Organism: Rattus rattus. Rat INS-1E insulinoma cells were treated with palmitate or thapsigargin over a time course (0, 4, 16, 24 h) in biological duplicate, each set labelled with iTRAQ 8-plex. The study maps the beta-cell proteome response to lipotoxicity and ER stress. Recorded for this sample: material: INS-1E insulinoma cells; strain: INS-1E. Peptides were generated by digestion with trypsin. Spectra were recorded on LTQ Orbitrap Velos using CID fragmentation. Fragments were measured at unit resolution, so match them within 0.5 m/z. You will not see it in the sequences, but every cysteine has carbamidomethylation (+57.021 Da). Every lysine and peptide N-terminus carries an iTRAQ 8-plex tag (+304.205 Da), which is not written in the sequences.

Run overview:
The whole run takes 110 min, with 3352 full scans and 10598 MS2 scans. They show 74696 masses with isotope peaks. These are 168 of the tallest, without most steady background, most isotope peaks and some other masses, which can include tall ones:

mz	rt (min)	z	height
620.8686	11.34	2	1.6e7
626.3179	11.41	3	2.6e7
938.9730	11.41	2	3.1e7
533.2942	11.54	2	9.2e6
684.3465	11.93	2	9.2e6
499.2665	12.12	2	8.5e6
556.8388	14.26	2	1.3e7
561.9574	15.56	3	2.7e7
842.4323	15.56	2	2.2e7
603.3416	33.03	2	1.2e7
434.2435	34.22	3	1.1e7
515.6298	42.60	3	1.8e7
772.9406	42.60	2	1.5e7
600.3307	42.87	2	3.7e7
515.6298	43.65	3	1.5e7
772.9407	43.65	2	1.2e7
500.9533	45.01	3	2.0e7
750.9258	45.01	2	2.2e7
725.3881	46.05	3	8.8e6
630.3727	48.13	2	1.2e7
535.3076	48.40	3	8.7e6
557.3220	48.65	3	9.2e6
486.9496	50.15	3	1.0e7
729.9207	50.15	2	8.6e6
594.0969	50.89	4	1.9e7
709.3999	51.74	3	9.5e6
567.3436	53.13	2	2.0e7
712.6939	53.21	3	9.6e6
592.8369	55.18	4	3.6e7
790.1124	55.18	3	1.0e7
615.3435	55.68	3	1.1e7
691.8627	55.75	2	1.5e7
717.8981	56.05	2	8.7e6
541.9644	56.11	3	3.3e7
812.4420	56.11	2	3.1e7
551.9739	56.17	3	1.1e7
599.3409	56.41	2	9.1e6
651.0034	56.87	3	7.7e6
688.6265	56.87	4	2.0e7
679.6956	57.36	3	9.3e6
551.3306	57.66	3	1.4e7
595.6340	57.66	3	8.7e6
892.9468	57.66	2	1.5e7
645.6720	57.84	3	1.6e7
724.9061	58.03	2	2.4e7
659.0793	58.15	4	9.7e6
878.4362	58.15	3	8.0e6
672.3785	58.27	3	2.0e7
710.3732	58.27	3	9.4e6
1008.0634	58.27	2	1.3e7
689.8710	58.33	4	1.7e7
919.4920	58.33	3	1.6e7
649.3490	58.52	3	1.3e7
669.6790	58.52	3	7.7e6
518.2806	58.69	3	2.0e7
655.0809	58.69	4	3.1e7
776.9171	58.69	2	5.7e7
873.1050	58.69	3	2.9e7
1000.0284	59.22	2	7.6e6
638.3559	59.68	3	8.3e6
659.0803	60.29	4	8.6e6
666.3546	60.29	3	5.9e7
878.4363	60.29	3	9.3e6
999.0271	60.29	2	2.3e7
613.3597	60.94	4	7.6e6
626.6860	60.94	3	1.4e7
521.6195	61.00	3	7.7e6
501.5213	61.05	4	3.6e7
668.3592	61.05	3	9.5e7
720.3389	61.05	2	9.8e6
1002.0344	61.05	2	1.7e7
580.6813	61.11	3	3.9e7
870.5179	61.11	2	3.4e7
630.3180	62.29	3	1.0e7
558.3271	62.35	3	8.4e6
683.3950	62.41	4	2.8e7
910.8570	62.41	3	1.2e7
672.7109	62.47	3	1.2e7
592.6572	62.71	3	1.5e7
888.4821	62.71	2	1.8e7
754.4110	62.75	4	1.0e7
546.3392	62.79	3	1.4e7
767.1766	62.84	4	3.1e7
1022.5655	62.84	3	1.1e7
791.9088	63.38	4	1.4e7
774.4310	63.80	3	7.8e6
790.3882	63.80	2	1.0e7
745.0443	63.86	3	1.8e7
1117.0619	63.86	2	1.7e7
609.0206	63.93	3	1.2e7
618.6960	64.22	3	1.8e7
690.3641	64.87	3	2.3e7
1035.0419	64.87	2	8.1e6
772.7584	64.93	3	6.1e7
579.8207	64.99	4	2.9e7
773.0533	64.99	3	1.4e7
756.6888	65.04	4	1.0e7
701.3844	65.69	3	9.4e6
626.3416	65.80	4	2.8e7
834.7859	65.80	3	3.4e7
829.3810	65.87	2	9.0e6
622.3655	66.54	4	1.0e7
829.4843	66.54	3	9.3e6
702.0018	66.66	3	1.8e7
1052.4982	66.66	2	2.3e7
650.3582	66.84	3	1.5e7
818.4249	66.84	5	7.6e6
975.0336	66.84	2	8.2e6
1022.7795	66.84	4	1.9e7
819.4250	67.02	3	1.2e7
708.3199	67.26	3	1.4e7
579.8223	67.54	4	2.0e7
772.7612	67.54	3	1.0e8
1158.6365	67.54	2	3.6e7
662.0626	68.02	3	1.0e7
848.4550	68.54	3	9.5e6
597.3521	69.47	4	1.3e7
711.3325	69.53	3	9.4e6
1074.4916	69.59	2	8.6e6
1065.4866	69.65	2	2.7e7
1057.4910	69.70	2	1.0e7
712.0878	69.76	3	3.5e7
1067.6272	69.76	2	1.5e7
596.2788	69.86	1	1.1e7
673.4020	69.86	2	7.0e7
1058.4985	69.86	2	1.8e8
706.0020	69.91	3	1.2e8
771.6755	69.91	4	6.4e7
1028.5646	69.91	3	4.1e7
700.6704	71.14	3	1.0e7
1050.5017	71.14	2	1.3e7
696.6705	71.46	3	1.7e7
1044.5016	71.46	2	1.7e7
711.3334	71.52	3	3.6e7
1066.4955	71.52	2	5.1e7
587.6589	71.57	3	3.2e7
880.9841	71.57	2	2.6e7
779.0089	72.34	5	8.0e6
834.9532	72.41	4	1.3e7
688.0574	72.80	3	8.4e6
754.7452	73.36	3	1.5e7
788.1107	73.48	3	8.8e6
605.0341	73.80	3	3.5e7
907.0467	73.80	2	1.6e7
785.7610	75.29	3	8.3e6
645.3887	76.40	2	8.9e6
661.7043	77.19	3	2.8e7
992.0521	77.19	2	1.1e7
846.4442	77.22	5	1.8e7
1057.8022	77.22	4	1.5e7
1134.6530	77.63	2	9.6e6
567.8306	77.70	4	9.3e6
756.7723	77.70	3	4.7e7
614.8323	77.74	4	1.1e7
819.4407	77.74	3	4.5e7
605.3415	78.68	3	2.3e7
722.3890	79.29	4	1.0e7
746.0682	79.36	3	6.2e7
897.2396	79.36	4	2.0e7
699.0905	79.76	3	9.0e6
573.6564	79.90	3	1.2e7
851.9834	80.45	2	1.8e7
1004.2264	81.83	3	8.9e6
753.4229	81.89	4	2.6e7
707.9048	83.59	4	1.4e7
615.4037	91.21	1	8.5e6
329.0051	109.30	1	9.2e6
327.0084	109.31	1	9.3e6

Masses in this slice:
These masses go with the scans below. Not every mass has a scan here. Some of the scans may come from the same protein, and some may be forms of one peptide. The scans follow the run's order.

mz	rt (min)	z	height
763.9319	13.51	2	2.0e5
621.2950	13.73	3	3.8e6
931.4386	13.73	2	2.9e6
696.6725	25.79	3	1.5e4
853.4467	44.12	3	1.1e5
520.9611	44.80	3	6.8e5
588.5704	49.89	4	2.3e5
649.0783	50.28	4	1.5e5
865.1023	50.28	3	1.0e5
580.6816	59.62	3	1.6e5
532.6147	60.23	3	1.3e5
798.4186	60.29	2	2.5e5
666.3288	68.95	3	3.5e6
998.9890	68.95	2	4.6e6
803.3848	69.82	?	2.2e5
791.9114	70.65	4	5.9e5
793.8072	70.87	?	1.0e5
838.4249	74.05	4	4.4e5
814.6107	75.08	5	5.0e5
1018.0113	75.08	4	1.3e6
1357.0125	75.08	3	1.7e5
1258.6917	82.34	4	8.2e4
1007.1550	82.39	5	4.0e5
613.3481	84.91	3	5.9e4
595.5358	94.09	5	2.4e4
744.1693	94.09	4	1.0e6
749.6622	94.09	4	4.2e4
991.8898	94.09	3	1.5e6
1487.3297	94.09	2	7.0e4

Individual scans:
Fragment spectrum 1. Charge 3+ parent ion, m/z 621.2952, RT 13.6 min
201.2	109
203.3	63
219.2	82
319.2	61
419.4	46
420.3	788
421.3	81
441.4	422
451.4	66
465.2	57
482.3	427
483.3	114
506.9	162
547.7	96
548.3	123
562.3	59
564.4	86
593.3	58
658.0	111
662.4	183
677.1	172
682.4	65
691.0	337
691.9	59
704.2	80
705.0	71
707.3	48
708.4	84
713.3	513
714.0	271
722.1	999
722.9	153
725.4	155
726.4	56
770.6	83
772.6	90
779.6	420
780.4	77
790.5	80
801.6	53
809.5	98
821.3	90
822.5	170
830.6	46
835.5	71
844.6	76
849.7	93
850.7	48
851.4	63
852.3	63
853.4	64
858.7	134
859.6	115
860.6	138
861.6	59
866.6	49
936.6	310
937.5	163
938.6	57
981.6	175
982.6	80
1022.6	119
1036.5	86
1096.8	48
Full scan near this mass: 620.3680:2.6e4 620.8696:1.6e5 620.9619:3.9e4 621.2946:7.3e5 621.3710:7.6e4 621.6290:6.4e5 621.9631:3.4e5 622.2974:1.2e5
Interpreted peaks:
| m/z | ion |
|---|---|
| 319.2 | y3 |
| 420.3 | b1 |
| 421.3 | b1 M+1 |
| 441.4 | y7^2 |
| 465.2 | y4-NH3 |
| 482.3 | y4 |
| 483.3 | y4 M+1 |
| 548.3 | b2 |
| 593.3 | y5-H2O |
| 658.0 | y12^2 |
| 662.4 | b4 |
| 691.0 | b10^2 |
| 707.3 | y6-H2O |
| 708.4 | y6-NH3 |
| 722.1 | y13^2 |
| 725.4 | y6 |
| 726.4 | y6 M+1 |
| 772.6 | b11^2 |
| 809.5 | b5 |
| 835.5 | b13-H2O^2 |
| 844.6 | b13^2 |
| 866.6 | b6 |
| 981.6 | b7 |
| 982.6 | b7 M+1 |
| 1036.5 | y9-NH3 |
Ranking:
1. DQGGFGDRNEYGSR | very strong, 99%
From: Far upstream element-binding protein 2 (Khsrp, Q99PF5, Rattus norvegicus)

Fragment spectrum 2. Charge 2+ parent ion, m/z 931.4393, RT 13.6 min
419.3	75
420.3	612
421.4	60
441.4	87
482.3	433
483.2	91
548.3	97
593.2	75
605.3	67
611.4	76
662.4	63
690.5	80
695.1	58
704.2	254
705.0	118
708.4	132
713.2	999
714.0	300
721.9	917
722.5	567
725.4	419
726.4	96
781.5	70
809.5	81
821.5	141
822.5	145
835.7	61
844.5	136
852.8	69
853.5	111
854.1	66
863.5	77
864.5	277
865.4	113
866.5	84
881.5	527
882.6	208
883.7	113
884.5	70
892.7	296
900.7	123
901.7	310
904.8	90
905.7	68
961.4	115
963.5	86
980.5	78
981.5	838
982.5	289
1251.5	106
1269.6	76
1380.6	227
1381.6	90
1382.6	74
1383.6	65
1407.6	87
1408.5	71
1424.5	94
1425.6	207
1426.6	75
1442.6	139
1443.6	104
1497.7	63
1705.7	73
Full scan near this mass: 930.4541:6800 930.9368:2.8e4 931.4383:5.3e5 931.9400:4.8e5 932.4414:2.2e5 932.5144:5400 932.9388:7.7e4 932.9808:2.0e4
Same neutral mass as scan 1, at another charge and at about the same time. Shared peaks include that scan's b5, b6, b7, b13^2, y4, y6, y7^2 and y13^2.
Interpreted peaks:
| m/z | ion |
|---|---|
| 420.3 | b1 |
| 421.4 | b1 M+1 |
| 441.4 | y7^2 |
| 482.3 | y4 |
| 483.2 | y4 M+1 |
| 548.3 | b2 |
| 593.2 | y5-H2O |
| 605.3 | b3 |
| 611.4 | y5 |
| 662.4 | b4 |
| 708.4 | y6-NH3 |
| 721.9 | y13^2 |
| 725.4 | y6 |
| 726.4 | y6 M+1 |
| 781.5 | a5 |
| 809.5 | b5 |
| 844.5 | b13^2 |
| 863.5 | y7-H2O |
| 864.5 | y7-NH3 |
| 865.4 | y7-NH3 M+1 |
| 866.5 | b6 |
| 881.5 | y7 |
| 882.6 | y7 M+1 |
| 963.5 | b7-H2O |
| 981.5 | b7 |
| 982.5 | b7 M+1 |
| 1251.5 | b9 |
| 1380.6 | b10 |
| 1381.6 | b10 M+1 |
| 1425.6 | y13-NH3 |
| 1426.6 | y13-NH3 M+1 |
| 1442.6 | y13 |
| 1443.6 | y13 M+1 |
Ranking:
1. DQGGFGDRNEYGSR | very strong, 99%
From: Far upstream element-binding protein 2 (Khsrp, Q99PF5, Rattus norvegicus)

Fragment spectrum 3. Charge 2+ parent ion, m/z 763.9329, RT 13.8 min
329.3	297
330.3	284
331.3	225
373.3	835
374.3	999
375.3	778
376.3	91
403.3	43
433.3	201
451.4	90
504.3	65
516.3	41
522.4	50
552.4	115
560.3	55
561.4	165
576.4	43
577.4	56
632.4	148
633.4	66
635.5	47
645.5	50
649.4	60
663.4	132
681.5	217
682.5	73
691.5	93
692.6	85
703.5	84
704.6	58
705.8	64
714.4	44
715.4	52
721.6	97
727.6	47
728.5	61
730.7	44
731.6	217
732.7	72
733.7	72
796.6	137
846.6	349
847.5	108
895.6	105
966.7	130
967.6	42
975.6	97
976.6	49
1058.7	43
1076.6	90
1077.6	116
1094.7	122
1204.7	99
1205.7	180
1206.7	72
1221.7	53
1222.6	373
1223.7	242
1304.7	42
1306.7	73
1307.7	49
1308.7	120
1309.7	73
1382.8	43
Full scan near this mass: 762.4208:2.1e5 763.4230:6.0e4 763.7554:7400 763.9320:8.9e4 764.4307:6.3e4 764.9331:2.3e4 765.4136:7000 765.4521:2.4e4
Interpreted peaks:
| m/z | ion |
|---|---|
| 433.3 | b1 |
| 451.4 | y1 |
| 552.4 | y2 |
| 561.4 | b2 |
| 632.4 | b3 |
| 633.4 | b3 M+1 |
| 663.4 | y3-H2O |
| 681.5 | y3 |
| 682.5 | y3 M+1 |
| 703.5 | a4 |
| 731.6 | b4 |
| 732.7 | b4 M+1 |
| 796.6 | y4 |
| 846.6 | b5 |
| 847.5 | b5 M+1 |
| 895.6 | y5 |
| 966.7 | y6 |
| 967.6 | y6 M+1 |
| 975.6 | b6 |
| 976.6 | b6 M+1 |
| 1058.7 | b7-H2O |
| 1076.6 | b7 |
| 1077.6 | y7-NH3 |
| 1094.7 | y7 |
Ranking:
1. QQAVDETK | very strong, 99%
From: Zinc finger, MYND-type containing 8 (Zmynd8, A0A8I5XZV4, Rattus norvegicus)

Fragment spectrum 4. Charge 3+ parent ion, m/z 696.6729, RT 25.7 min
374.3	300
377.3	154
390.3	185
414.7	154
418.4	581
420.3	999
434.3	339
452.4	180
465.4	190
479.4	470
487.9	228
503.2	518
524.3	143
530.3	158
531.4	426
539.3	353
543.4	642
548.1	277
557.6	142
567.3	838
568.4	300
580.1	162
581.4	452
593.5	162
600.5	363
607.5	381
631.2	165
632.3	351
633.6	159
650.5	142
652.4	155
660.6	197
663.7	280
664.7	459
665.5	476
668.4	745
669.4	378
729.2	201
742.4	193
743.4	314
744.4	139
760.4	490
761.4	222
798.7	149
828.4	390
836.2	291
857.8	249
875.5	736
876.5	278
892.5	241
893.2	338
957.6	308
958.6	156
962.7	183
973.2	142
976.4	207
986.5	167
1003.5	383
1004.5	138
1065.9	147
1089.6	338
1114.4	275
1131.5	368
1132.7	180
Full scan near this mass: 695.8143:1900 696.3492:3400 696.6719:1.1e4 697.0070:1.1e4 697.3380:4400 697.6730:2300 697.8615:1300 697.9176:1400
Interpreted peaks:
| m/z | ion |
|---|---|
| 374.3 | y3 |
| 390.3 | a1 |
| 414.7 | b4^2 |
| 418.4 | b1 |
| 479.4 | b5^2 |
| 503.2 | y4 |
| 531.4 | b2 |
| 543.4 | b6^2 |
| 607.5 | b7^2 |
| 631.2 | y10^2 |
| 632.3 | y5 |
| 664.7 | b8^2 |
| 729.2 | b9^2 |
| 742.4 | y6-H2O |
| 760.4 | y6 |
| 761.4 | y6 M+1 |
| 828.4 | b4 |
| 836.2 | y13^2 |
| 857.8 | b11^2 |
| 875.5 | y7 |
| 876.5 | y7 M+1 |
| 957.6 | b5 or b13^2 |
| 986.5 | y8-NH3 |
| 1003.5 | y8 |
| 1004.5 | y8 M+1 |
| 1131.5 | y9 |
| 1132.7 | y9 M+1 |
Ranking:
1. ILCHEQQDQEEAQR | very strong, 99%
From: Serine/threonine-protein kinase 16 (Stk16, P57760, Rattus norvegicus)

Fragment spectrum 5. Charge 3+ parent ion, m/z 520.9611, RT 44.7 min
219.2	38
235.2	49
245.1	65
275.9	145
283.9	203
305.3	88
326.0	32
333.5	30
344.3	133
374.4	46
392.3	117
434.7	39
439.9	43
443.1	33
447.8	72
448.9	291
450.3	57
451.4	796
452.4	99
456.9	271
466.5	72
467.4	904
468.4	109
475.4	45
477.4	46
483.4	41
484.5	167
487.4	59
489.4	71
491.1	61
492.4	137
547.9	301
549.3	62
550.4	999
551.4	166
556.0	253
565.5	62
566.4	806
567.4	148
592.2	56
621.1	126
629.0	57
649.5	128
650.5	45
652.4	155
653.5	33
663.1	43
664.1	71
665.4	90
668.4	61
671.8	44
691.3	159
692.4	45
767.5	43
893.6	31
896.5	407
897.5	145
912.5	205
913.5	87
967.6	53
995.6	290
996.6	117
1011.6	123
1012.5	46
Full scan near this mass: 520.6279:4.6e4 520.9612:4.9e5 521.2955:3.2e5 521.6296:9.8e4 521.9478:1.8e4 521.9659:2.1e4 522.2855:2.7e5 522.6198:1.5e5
Interpreted peaks:
| m/z | ion |
|---|---|
| 275.9 | y2^2 |
| 451.4 | y1 |
| 452.4 | y1 M+1 |
| 550.4 | y2 |
| 551.4 | y2 M+1 |
| 556.0 | b6^2 |
| 1011.6 | b5 |
| 1012.5 | b5 M+1 |
Ranking:
1. EYNWNVK | very weak, 25%
2. EDTLM(+15.99)TVK | very weak, 10%
3. something else | moderate, 65%

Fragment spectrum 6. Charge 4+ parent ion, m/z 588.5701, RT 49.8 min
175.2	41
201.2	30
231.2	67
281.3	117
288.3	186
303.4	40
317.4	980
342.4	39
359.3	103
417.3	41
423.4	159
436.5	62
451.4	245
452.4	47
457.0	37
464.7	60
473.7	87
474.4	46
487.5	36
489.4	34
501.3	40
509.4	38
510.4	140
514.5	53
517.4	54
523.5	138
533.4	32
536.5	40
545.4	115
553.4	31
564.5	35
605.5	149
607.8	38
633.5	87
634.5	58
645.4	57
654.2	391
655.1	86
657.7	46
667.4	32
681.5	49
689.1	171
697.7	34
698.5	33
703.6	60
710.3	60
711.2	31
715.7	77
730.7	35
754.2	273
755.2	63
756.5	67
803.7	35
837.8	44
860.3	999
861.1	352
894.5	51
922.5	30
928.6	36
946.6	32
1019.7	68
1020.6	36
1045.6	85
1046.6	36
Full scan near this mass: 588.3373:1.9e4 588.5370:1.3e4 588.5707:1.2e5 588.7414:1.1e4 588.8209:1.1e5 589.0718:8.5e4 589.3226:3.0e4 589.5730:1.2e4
Interpreted peaks:
| m/z | ion |
|---|---|
| 175.2 | y1 |
| 288.3 | y2 |
| 317.4 | b3^2 |
| 417.3 | y3 |
| 423.4 | b5^2 |
| 473.7 | b6^2 |
| 501.3 | b2-NH3 |
| 523.5 | b7^2 |
| 605.5 | y10^2 or a3 |
| 633.5 | b3 |
| 654.2 | y11^2 |
| 689.1 | b16^3 |
| 703.6 | y12^2 |
| 730.7 | b4 |
| 754.2 | y13^2 |
| 756.5 | y6 |
| 860.3 | y15^2 |
| 928.6 | b6-H2O |
| 946.6 | b6 |
| 1045.6 | b7 |
| 1046.6 | b7 M+1 |
Ranking:
1. RGDPDTVPPAERPLEELR | very strong, 99%
From: Reticulon-2 (Rtn2, Q6WN19, Rattus norvegicus)

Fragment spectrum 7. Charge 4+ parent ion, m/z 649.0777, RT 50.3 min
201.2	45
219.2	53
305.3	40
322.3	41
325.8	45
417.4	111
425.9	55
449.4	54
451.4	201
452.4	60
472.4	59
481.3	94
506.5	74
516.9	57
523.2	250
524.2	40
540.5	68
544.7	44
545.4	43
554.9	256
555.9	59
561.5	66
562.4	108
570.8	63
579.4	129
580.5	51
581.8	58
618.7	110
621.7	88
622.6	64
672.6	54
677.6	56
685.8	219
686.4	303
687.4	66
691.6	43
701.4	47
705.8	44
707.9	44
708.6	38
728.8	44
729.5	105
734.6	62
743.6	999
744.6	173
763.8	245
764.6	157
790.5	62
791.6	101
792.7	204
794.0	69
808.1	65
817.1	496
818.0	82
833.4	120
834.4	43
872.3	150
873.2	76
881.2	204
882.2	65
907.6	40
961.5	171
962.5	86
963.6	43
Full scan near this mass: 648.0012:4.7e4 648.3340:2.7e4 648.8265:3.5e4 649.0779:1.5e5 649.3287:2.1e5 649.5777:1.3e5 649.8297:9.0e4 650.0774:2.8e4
Interpreted peaks:
| m/z | ion |
|---|---|
| 417.4 | b3^2 |
| 451.4 | y1 |
| 452.4 | y1 M+1 |
| 481.3 | b4^2 |
| 523.2 | b1 |
| 524.2 | b1 M+1 |
| 554.9 | b5^2 |
| 562.4 | y2-NH3 |
| 579.4 | y2 |
| 580.5 | y2 M+1 |
| 685.8 | y6^2 |
| 743.6 | y7^2 |
| 817.1 | y8^2 |
| 833.4 | b3 |
| 834.4 | b3 M+1 |
| 881.2 | y9^2 |
| 961.5 | b4 |
| 962.5 | b4 M+1 |
Ranking:
1. W(+31.99)YM(+15.99)QFDDDEKQK | strong, 90%
From: AP-2 complex subunit sigma (Ap2s1, P62744, Rattus norvegicus)

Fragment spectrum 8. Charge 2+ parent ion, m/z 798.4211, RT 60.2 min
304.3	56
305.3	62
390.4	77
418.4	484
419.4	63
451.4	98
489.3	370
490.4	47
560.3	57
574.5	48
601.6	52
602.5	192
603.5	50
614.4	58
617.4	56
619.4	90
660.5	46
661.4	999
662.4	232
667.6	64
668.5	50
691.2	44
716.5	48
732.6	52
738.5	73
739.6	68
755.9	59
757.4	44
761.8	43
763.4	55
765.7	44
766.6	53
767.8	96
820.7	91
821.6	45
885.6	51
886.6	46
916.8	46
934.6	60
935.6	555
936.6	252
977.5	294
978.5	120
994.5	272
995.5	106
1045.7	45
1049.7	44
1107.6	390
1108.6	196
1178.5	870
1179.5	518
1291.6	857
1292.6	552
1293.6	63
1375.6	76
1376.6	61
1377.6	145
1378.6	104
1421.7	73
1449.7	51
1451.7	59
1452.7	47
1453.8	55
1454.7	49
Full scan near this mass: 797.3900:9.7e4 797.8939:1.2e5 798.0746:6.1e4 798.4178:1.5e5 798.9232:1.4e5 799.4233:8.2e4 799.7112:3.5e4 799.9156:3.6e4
Interpreted peaks:
| m/z | ion |
|---|---|
| 304.3 | y2 |
| 390.4 | a1 |
| 418.4 | b1 |
| 419.4 | b1 M+1 |
| 489.3 | y4 |
| 490.4 | y4 M+1 |
| 560.3 | y5 |
| 574.5 | a3 |
| 602.5 | b3 |
| 603.5 | b3 M+1 |
| 661.4 | y6 |
| 662.4 | y6 M+1 |
| 820.7 | b4 |
| 821.6 | b4 M+1 |
| 935.6 | b5 |
| 936.6 | b5 M+1 |
| 977.5 | y8-NH3 |
| 978.5 | y8-NH3 M+1 |
| 994.5 | y8 |
| 995.5 | y8 M+1 |
| 1107.6 | y9 |
| 1108.6 | y9 M+1 |
| 1178.5 | y10 |
| 1179.5 | y10 M+1 |
| 1421.7 | b10 |
Ranking:
1. LAIW(+31.99)DTAGQER | strong, 90%
From: Ras-related protein Rab-18 (Rab18, Q5EB77, Rattus norvegicus) (or a close relative)

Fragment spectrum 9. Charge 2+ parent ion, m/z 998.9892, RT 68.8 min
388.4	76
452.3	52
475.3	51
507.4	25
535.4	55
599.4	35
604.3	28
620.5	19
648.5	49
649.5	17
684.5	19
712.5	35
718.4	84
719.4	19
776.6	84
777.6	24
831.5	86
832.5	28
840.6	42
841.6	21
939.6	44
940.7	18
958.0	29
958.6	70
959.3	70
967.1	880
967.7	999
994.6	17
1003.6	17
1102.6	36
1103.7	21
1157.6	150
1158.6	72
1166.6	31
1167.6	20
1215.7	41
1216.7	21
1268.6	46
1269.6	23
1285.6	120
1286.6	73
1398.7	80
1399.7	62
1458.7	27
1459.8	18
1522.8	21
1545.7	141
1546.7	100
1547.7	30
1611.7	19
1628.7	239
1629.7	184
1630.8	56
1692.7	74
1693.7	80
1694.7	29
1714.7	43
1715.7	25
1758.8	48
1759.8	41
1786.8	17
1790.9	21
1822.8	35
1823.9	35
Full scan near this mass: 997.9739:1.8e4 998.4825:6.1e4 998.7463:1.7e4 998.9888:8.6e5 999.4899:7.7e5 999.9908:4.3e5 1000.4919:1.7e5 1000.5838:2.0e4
Interpreted peaks:
| m/z | ion |
|---|---|
| 452.3 | b1 |
| 475.3 | y4 |
| 599.4 | b2 |
| 604.3 | y5 |
| 684.5 | a3 |
| 712.5 | b3 |
| 718.4 | y6 |
| 719.4 | y6 M+1 |
| 831.5 | y7 |
| 832.5 | y7 M+1 |
| 840.6 | b4 |
| 841.6 | b4 M+1 |
| 1003.6 | b5 |
| 1157.6 | y9 |
| 1158.6 | y9 M+1 |
| 1166.6 | b6 |
| 1167.6 | b6 M+1 |
| 1268.6 | y10-NH3 |
| 1269.6 | y10-NH3 M+1 |
| 1285.6 | y10 |
| 1286.6 | y10 M+1 |
| 1398.7 | y11 |
| 1399.7 | y11 M+1 |
| 1522.8 | b9 |
| 1545.7 | y12 |
| 1546.7 | y12 M+1 |
| 1822.8 | b12 |
| 1823.9 | b12 M+1 |
Ranking:
1. M(+15.99)FLQYYLNEQGDR | very strong, 99%
From: H/ACA ribonucleoprotein complex subunit 3 (Nop10, D3ZMP6, Rattus norvegicus)

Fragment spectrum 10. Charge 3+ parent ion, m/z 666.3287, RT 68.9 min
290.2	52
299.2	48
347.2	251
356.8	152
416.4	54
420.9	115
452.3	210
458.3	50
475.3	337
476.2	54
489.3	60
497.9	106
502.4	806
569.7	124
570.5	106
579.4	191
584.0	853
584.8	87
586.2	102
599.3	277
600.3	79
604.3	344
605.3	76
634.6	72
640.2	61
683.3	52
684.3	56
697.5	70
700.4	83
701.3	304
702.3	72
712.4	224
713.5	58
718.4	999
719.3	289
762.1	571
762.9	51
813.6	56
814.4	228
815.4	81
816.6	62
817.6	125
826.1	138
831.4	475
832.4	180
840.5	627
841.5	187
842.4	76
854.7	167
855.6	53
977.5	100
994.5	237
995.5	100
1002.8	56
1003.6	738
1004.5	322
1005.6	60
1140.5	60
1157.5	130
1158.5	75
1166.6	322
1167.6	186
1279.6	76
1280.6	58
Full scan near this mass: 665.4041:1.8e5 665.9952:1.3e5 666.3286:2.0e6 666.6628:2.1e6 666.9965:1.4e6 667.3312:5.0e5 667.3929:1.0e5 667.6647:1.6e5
The same neutral mass as scan 9, in a different charge state and at about the same time. Recurring here: that scan's b4, b5, b6, y4, y5, y6, y7 and y9.
Interpreted peaks:
| m/z | ion |
|---|---|
| 290.2 | y2 |
| 347.2 | y3 |
| 356.8 | b3^2 |
| 416.4 | y7^2 |
| 420.9 | b4^2 |
| 452.3 | b1 |
| 458.3 | y4-NH3 |
| 475.3 | y4 |
| 476.2 | y4 M+1 |
| 497.9 | y8^2 |
| 502.4 | b5^2 |
| 579.4 | y9^2 |
| 584.0 | b6^2 |
| 586.2 | y5-H2O |
| 599.3 | b2 |
| 600.3 | b2 M+1 |
| 604.3 | y5 |
| 605.3 | y5 M+1 |
| 697.5 | b8^2 |
| 701.3 | y6-NH3 |
| 702.3 | y6-NH3 M+1 |
| 712.4 | b3 |
| 713.5 | b3 M+1 |
| 718.4 | y6 |
| 719.3 | y6 M+1 |
| 762.1 | b9^2 |
| 814.4 | y7-NH3 |
| 815.4 | y7-NH3 M+1 |
| 826.1 | b10^2 |
| 831.4 | y7 |
| 832.4 | y7 M+1 |
| 840.5 | b4 |
| 841.5 | b4 M+1 |
| 854.7 | b11^2 |
| 977.5 | y8-NH3 |
| 994.5 | y8 |
| 995.5 | y8 M+1 |
| 1003.6 | b5 |
| 1004.5 | b5 M+1 |
| 1140.5 | y9-NH3 |
| 1157.5 | y9 |
| 1158.5 | y9 M+1 |
| 1166.6 | b6 |
| 1167.6 | b6 M+1 |
| 1279.6 | b7 |
| 1280.6 | b7 M+1 |
Ranking:
1. M(+15.99)FLQYYLNEQGDR | very strong, 99%
From: H/ACA ribonucleoprotein complex subunit 3 (Nop10, D3ZMP6, Rattus norvegicus)

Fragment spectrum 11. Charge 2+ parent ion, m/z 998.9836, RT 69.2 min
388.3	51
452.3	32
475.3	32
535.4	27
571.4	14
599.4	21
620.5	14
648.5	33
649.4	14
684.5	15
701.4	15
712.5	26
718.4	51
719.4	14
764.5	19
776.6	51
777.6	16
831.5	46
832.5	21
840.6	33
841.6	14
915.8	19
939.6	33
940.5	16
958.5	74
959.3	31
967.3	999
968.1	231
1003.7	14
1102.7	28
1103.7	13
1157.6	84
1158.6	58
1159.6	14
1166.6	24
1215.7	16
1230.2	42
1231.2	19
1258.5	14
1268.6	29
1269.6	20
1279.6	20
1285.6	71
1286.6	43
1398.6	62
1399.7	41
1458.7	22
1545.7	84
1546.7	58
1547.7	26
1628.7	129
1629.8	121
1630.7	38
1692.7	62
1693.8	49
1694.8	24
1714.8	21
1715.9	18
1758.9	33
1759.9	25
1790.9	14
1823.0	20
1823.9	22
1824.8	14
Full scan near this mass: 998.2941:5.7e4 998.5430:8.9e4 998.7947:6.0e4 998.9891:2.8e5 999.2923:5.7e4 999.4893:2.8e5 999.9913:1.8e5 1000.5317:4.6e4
Same precursor as scan 9 and at about the same time. Recurring here: that scan's b12, y4, y6, y7, y9, y10, y11 and y12.
Interpreted peaks:
| m/z | ion |
|---|---|
| 452.3 | b1 |
| 475.3 | y4 |
| 599.4 | b2 |
| 712.5 | b3 |
| 718.4 | y6 |
| 719.4 | y6 M+1 |
| 831.5 | y7 |
| 832.5 | y7 M+1 |
| 840.6 | b4 |
| 841.6 | b4 M+1 |
| 1157.6 | y9 |
| 1158.6 | y9 M+1 |
| 1166.6 | b6 |
| 1268.6 | y10-NH3 |
| 1269.6 | y10-NH3 M+1 |
| 1279.6 | b7 |
| 1285.6 | y10 |
| 1286.6 | y10 M+1 |
| 1398.6 | y11 |
| 1399.7 | y11 M+1 |
| 1545.7 | y12 |
| 1546.7 | y12 M+1 |
| 1823.0 | b12 |
| 1823.9 | b12 M+1 |
Ranking:
1. M(+15.99)FLQYYLNEQGDR | strong, 90%
From: H/ACA ribonucleoprotein complex subunit 3 (Nop10, D3ZMP6, Rattus norvegicus)

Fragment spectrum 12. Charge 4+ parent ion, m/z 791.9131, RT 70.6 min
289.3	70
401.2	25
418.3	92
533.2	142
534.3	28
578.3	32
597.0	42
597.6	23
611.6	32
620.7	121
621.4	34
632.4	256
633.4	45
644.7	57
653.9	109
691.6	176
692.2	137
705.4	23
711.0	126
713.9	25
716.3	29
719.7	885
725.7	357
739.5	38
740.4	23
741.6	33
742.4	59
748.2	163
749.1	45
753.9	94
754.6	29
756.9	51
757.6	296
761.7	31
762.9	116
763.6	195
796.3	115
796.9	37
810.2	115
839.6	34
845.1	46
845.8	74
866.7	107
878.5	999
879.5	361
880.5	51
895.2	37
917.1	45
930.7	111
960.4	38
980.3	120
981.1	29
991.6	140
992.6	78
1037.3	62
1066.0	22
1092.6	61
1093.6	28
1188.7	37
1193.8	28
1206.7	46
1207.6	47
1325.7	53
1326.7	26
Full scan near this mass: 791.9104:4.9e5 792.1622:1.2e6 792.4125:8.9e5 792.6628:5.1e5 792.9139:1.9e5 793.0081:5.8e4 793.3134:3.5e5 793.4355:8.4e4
Interpreted peaks:
| m/z | ion |
|---|---|
| 289.3 | y2 |
| 401.2 | y3-NH3 |
| 418.3 | y3 |
| 533.2 | y4 |
| 534.3 | y4 M+1 |
| 620.7 | b14^3 |
| 632.4 | y5 |
| 633.4 | y5 M+1 |
| 725.7 | b17^3 |
| 741.6 | b10^2 |
| 796.3 | b19^3 |
| 810.2 | b11^2 |
| 866.7 | b12^2 |
| 878.5 | y7 |
| 879.5 | y7 M+1 |
| 895.2 | b13^2 |
| 930.7 | b14^2 |
| 980.3 | b15^2 |
| 991.6 | y8 |
| 992.6 | y8 M+1 |
| 1037.3 | b16^2 |
| 1092.6 | y9 |
| 1093.6 | y9 M+1 |
| 1193.8 | b19^2 |
| 1206.7 | y10 |
| 1325.7 | b9 |
| 1326.7 | b9 M+1 |
Ranking:
1. SGEIVQEYDRHLGAVNTIVFVDENR | very strong, 99%
From: Pre-mRNA-processing factor 17 (Cdc40, B2RYC1, Rattus norvegicus)

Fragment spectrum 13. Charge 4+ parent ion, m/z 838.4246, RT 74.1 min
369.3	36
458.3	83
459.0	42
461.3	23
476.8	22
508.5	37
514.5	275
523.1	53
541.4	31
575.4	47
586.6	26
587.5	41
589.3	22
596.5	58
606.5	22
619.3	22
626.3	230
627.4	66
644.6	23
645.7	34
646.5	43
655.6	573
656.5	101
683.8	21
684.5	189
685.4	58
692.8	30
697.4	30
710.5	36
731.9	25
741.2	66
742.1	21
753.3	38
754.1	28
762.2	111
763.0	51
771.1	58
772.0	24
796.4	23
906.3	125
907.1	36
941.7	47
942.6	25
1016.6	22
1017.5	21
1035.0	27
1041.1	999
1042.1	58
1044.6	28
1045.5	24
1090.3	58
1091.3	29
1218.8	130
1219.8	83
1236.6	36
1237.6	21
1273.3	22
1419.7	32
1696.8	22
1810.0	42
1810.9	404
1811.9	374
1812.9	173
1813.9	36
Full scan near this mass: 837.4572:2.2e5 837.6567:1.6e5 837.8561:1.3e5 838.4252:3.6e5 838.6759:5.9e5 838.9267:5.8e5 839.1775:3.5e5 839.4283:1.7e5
Interpreted peaks: no assignments
Ranking: unassigned

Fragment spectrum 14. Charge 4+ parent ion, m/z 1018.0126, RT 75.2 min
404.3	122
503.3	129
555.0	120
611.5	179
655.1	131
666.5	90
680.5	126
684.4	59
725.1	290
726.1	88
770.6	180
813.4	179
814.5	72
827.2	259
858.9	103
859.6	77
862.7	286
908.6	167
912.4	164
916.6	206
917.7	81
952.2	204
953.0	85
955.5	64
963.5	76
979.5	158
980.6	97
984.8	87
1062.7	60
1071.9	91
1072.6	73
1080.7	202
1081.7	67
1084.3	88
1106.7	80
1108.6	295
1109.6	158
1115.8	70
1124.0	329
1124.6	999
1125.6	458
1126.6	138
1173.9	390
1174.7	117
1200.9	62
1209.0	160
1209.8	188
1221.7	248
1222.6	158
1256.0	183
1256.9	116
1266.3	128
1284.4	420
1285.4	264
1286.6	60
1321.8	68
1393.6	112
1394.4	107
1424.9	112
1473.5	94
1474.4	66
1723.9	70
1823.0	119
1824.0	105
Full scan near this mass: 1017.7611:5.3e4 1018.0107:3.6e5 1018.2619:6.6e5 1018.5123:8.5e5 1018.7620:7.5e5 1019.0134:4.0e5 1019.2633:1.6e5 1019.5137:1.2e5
Interpreted peaks:
| m/z | ion |
|---|---|
| 404.3 | b1 |
| 503.3 | b2 |
| 555.0 | b9^2 |
| 655.1 | b11^2 |
| 666.5 | b3 |
| 684.4 | y5 |
| 770.6 | b13^2 |
| 813.4 | y6 |
| 814.5 | y6 M+1 |
| 827.2 | b14^2 |
| 858.9 | y11^2 |
| 862.7 | b15^2 |
| 908.6 | b7 |
| 912.4 | b16^2 |
| 916.6 | y12^2 |
| 952.2 | y13^2 |
| 955.5 | b17^2 |
| 979.5 | b8 |
| 980.6 | b8 M+1 |
| 1080.7 | y15^2 or a9 |
| 1084.3 | b19^2 |
| 1108.6 | b9 |
| 1109.6 | b9 M+1 |
| 1124.0 | y16^2 |
| 1124.6 | y9 |
| 1125.6 | y9 M+1 |
| 1173.9 | y17^2 |
| 1209.0 | y18^2 |
| 1221.7 | b10 |
| 1222.6 | b10 M+1 |
| 1284.4 | y10 |
| 1285.4 | y10 M+1 |
| 1393.6 | b22^2 |
| 1424.9 | y22^2 |
| 1473.5 | b23^2 |
| 1723.9 | b15 |
| 1823.0 | b16 |
| 1824.0 | b16 M+1 |
Ranking:
1. VVYGGGAAEISCALAVSQEADKCPTLEQYAM(+15.99)R | very strong, 99%
From: T-complex protein 1 subunit epsilon (Cct5, Q68FQ0, Rattus norvegicus)

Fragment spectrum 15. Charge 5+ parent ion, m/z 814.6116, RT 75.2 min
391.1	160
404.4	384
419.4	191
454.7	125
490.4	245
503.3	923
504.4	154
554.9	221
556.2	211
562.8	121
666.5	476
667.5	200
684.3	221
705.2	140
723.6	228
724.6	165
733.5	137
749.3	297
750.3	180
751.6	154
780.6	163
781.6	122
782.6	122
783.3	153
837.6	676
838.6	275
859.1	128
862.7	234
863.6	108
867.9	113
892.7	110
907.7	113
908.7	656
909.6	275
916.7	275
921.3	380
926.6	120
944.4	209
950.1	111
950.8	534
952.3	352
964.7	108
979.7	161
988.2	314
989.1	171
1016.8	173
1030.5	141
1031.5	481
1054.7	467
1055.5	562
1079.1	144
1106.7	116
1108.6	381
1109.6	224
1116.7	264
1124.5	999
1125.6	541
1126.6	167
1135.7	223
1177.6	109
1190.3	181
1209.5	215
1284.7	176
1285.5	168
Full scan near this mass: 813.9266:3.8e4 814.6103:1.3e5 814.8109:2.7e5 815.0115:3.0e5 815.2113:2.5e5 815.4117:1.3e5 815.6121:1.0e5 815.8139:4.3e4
Same neutral mass as scan 14, at another charge and at about the same time. Recurring here: that scan's b7, b8, b9, y5, y10, y11^2, y12^2 and y13^2.
Interpreted peaks:
| m/z | ion |
|---|---|
| 404.4 | b1 |
| 503.3 | b2 |
| 504.4 | b2 M+1 |
| 556.2 | y4 |
| 562.8 | y9^2 |
| 666.5 | b3 |
| 667.5 | b3 M+1 |
| 684.3 | y5 |
| 723.6 | b4 |
| 780.6 | b5 |
| 837.6 | b6 |
| 838.6 | b6 M+1 |
| 859.1 | y11^2 |
| 908.7 | b7 |
| 909.6 | b7 M+1 |
| 916.7 | y12^2 |
| 921.3 | y21^3 |
| 926.6 | y7 |
| 952.3 | y13^2 |
| 979.7 | b8 |
| 988.2 | y23^3 |
| 1016.8 | y14^2 |
| 1054.7 | y25^3 |
| 1106.7 | y9-H2O |
| 1108.6 | b9 |
| 1109.6 | b9 M+1 |
| 1124.5 | y9 or y16^2 |
| 1209.5 | y18^2 |
| 1284.7 | y10 |
| 1285.5 | y10 M+1 |
Ranking:
1. VVYGGGAAEISCALAVSQEADKCPTLEQYAM(+15.99)R | very strong, 99%
From: T-complex protein 1 subunit epsilon (Cct5, Q68FQ0, Rattus norvegicus)

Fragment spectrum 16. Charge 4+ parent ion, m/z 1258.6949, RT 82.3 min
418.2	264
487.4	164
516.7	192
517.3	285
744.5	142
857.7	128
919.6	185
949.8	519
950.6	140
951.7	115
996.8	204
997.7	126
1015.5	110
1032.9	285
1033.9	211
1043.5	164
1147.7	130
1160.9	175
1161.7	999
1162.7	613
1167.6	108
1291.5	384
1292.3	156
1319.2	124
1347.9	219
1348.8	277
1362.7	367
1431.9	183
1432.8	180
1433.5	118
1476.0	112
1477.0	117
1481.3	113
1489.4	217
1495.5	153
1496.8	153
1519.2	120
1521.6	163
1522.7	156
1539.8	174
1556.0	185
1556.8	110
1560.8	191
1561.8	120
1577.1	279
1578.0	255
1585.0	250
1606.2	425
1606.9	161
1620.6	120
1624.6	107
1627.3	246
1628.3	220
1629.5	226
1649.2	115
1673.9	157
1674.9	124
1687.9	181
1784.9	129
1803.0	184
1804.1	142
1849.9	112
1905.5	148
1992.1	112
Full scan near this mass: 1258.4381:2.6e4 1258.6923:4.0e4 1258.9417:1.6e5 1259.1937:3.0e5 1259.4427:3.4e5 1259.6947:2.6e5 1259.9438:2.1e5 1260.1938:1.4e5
Interpreted peaks:
| m/z | ion |
|---|---|
| 418.2 | b1 |
| 487.4 | y4 |
| 517.3 | b2 |
| 919.6 | y5 |
| 949.8 | b3 |
| 950.6 | b3 M+1 |
| 1032.9 | y6 |
| 1033.9 | y6 M+1 |
| 1147.7 | y7 |
| 1160.9 | b5 |
| 1291.5 | y29^3 |
| 1319.2 | y21^2 |
| 1348.8 | y9 |
| 1521.6 | y24^2 |
| 1539.8 | b31^3 |
| 1606.9 | y11-H2O |
| 1627.3 | y26^2 |
Ranking:
1. IVKPNGEKPDEFESGISQALLELEM(+15.99)NSDLKAQLR | strong, 90%
From: Small ribosomal subunit protein eS7 (Rps7, P62083, Rattus norvegicus)

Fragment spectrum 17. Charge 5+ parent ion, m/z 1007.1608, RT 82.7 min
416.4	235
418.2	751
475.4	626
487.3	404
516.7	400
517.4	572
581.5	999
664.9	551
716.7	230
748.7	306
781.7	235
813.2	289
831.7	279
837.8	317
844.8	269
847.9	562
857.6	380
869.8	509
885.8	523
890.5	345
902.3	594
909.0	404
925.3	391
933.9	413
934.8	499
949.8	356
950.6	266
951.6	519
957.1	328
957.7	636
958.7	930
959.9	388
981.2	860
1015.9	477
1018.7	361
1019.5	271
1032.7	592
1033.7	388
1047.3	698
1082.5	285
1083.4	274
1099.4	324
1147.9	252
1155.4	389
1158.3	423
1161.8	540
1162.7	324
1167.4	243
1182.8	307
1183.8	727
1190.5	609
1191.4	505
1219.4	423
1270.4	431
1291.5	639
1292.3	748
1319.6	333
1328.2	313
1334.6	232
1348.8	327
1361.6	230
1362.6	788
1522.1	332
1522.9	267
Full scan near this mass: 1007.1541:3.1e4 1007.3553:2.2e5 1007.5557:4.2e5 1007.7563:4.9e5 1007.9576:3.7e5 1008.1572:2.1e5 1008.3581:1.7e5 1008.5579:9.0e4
Same neutral mass as scan 16, in a different charge state and at about the same time. Shared peaks include scan 16's b1, b2, b3, y4, y6, y7, y9 and y29^3.
Interpreted peaks:
| m/z | ion |
|---|---|
| 416.4 | y3 |
| 418.2 | b1 |
| 475.4 | b3^2 |
| 487.3 | y4 |
| 517.4 | b2 |
| 813.2 | y11^2 |
| 831.7 | y19^3 |
| 844.8 | y20-H2O^3 |
| 949.8 | b3 |
| 950.6 | b3 M+1 |
| 957.1 | b18^3 |
| 1032.7 | y6 |
| 1033.7 | y6 M+1 |
| 1082.5 | y16^2 |
| 1147.9 | y7 |
| 1190.5 | y18^2 |
| 1291.5 | y29^3 |
| 1348.8 | y9 |
Ranking:
1. IVKPNGEKPDEFESGISQALLELEM(+15.99)NSDLKAQLR | very strong, 99%
From: Small ribosomal subunit protein eS7 (Rps7, P62083, Rattus norvegicus)

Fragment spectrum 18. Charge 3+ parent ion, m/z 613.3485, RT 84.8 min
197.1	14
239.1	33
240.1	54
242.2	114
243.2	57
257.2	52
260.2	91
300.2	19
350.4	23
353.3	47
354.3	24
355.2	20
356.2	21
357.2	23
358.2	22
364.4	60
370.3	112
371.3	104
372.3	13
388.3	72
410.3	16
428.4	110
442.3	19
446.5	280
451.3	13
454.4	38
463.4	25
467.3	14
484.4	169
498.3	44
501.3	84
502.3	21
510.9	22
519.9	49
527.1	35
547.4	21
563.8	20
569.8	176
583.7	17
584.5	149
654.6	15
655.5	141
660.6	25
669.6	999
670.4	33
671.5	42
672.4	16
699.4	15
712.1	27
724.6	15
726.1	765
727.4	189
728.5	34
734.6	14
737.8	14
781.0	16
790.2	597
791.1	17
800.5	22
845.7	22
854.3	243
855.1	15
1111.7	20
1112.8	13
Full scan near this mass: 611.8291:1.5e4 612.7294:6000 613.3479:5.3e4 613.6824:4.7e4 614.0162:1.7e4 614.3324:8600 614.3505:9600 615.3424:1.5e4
Interpreted peaks: no assignments
Ranking: unidentified

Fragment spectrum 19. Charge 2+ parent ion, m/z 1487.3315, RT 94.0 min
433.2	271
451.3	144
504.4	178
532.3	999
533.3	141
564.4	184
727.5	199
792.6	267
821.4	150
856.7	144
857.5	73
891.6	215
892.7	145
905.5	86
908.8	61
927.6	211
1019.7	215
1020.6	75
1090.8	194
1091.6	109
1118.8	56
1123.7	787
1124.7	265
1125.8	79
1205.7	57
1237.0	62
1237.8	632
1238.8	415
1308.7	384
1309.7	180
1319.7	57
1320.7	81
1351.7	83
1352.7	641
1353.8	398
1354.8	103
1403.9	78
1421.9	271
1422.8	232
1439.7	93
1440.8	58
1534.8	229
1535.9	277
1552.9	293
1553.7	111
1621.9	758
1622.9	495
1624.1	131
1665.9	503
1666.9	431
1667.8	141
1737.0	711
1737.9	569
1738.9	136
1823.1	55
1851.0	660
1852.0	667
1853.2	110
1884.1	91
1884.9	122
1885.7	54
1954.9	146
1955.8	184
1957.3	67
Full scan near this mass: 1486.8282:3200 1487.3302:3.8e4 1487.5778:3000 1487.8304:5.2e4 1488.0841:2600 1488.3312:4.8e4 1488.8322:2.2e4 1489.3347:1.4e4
Interpreted peaks:
| m/z | ion |
|---|---|
| 433.2 | b2 |
| 451.3 | y1 |
| 504.4 | a3 |
| 532.3 | b3 |
| 533.3 | b3 M+1 |
| 564.4 | y2 |
| 727.5 | y3 |
| 792.6 | b5 |
| 856.7 | y4 |
| 891.6 | b6 |
| 892.7 | b6 M+1 |
| 927.6 | y5 |
| 1019.7 | b7 |
| 1020.6 | b7 M+1 |
| 1090.8 | b8 |
| 1123.7 | y7 |
| 1124.7 | y7 M+1 |
| 1237.8 | y8 or b9 |
| 1308.7 | y9 |
| 1309.7 | y9 M+1 |
| 1352.7 | b10 |
| 1353.8 | b10 M+1 |
| 1403.9 | y10-H2O |
| 1421.9 | y10 |
| 1422.8 | y10 M+1 |
| 1439.7 | b11 |
| 1440.8 | b11 M+1 |
| 1534.8 | y11 or b12-H2O |
| 1535.9 | b12-NH3 |
| 1552.9 | b12 |
| 1553.7 | b12 M+1 |
| 1621.9 | y12 |
| 1622.9 | y12 M+1 |
| 1665.9 | b13 |
| 1666.9 | b13 M+1 |
| 1737.0 | y13 |
| 1737.9 | y13 M+1 |
| 1823.1 | a15 |
| 1851.0 | b15 |
| 1852.0 | b15 M+1 |
| 1884.1 | y14 |
Ranking:
1. GAVPYVQAFDSLLANPVAEYLK | very strong, 99%
From: Adenylyl cyclase-associated protein 1 (Cap1, Q08163, Rattus norvegicus)

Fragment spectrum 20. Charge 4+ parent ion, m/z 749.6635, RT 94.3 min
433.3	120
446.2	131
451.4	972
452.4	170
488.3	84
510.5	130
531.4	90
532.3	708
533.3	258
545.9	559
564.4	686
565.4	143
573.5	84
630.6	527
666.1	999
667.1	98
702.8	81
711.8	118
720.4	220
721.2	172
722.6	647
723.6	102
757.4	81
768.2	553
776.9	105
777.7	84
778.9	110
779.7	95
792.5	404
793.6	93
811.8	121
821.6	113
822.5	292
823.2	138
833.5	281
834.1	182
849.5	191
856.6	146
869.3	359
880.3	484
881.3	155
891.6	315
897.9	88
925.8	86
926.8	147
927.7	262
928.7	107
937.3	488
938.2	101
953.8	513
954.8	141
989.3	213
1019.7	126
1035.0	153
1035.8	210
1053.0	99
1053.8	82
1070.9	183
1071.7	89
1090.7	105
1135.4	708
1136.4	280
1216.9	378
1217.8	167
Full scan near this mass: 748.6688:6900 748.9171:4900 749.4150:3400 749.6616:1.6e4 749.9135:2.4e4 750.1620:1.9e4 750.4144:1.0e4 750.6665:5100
Interpreted peaks: no assignments
Ranking: none found

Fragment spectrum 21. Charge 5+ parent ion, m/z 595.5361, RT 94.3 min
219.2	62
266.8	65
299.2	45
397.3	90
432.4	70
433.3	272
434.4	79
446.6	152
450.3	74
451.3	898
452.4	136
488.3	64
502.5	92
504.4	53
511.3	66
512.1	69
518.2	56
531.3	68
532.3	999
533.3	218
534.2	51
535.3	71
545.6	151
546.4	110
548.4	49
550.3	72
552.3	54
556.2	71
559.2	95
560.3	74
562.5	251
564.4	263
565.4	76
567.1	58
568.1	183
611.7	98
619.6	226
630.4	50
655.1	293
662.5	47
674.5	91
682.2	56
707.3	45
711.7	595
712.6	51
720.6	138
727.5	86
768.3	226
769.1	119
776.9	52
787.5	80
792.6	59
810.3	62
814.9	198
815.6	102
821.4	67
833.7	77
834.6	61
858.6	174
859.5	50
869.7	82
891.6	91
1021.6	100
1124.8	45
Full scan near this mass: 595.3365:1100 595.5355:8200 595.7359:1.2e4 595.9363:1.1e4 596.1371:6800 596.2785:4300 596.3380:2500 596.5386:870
The same neutral mass as scan 19, at another charge and at about the same time. Recurring here: that scan's b2, b3, b5, b6, y1, y2 and y3.
Interpreted peaks:
| m/z | ion |
|---|---|
| 433.3 | b2 |
| 451.3 | y1 |
| 452.4 | y1 M+1 |
| 504.4 | a3 |
| 532.3 | b3 |
| 533.3 | b3 M+1 |
| 562.5 | y7^2 |
| 564.4 | y2 |
| 565.4 | y2 M+1 |
| 619.6 | y8^2 or b9^2 |
| 655.1 | y9^2 |
| 711.7 | y10^2 or b11-H2O^2 |
| 720.6 | b11^2 |
| 727.5 | y3 |
| 768.3 | y11^2 or b12-H2O^2 |
| 776.9 | b12^2 |
| 792.6 | b5 |
| 891.6 | b6 |
Ranking:
1. GAVPYVQAFDSLLANPVAEYLK | very strong, 99%
From: Adenylyl cyclase-associated protein 1 (Cap1, Q08163, Rattus norvegicus)

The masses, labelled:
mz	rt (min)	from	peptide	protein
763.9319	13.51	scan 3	QQAVDETK	Zmynd8
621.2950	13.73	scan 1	DQGGFGDRNEYGSR	Khsrp
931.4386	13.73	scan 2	DQGGFGDRNEYGSR	Khsrp
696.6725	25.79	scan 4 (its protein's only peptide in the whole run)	ILCHEQQDQEEAQR	Stk16 (rests on one peptide)
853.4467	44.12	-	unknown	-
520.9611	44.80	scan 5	EYNWNVK (only a guess)	-
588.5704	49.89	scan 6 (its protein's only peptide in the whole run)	RGDPDTVPPAERPLEELR	Rtn2 (rests on one peptide)
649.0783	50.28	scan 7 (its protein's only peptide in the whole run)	W(+31.99)YM(+15.99)QFDDDEKQK	Ap2s1 (rests on one peptide)
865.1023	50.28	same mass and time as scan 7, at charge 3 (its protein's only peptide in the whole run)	W(+31.99)YM(+15.99)QFDDDEKQK	Ap2s1 (rests on one peptide)
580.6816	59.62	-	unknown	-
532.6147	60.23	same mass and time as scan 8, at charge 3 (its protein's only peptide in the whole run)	LAIW(+31.99)DTAGQER	Rab18 (or a close relative) (rests on one peptide)
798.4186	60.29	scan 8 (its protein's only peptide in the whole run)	LAIW(+31.99)DTAGQER	Rab18 (or a close relative) (rests on one peptide)
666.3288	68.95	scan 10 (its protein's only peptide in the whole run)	M(+15.99)FLQYYLNEQGDR	Nop10 (rests on one peptide)
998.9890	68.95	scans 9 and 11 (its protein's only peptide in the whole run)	M(+15.99)FLQYYLNEQGDR	Nop10 (rests on one peptide)
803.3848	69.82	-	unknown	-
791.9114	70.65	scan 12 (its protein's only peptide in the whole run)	SGEIVQEYDRHLGAVNTIVFVDENR	Cdc40 (rests on one peptide)
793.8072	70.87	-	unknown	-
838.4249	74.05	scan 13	unknown	-
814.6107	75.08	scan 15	VVYGGGAAEISCALAVSQEADKCPTLEQYAM(+15.99)R	Cct5
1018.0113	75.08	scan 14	VVYGGGAAEISCALAVSQEADKCPTLEQYAM(+15.99)R	Cct5
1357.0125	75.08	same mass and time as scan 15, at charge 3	VVYGGGAAEISCALAVSQEADKCPTLEQYAM(+15.99)R	Cct5
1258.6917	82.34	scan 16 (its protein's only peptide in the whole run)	IVKPNGEKPDEFESGISQALLELEM(+15.99)NSDLKAQLR	Rps7 (rests on one peptide)
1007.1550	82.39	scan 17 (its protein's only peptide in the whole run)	IVKPNGEKPDEFESGISQALLELEM(+15.99)NSDLKAQLR	Rps7 (rests on one peptide)
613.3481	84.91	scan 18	unknown	-
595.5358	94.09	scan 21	GAVPYVQAFDSLLANPVAEYLK	Cap1
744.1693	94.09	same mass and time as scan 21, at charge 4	GAVPYVQAFDSLLANPVAEYLK	Cap1
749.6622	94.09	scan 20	unknown	-
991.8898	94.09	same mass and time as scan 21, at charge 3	GAVPYVQAFDSLLANPVAEYLK	Cap1
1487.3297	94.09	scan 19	GAVPYVQAFDSLLANPVAEYLK	Cap1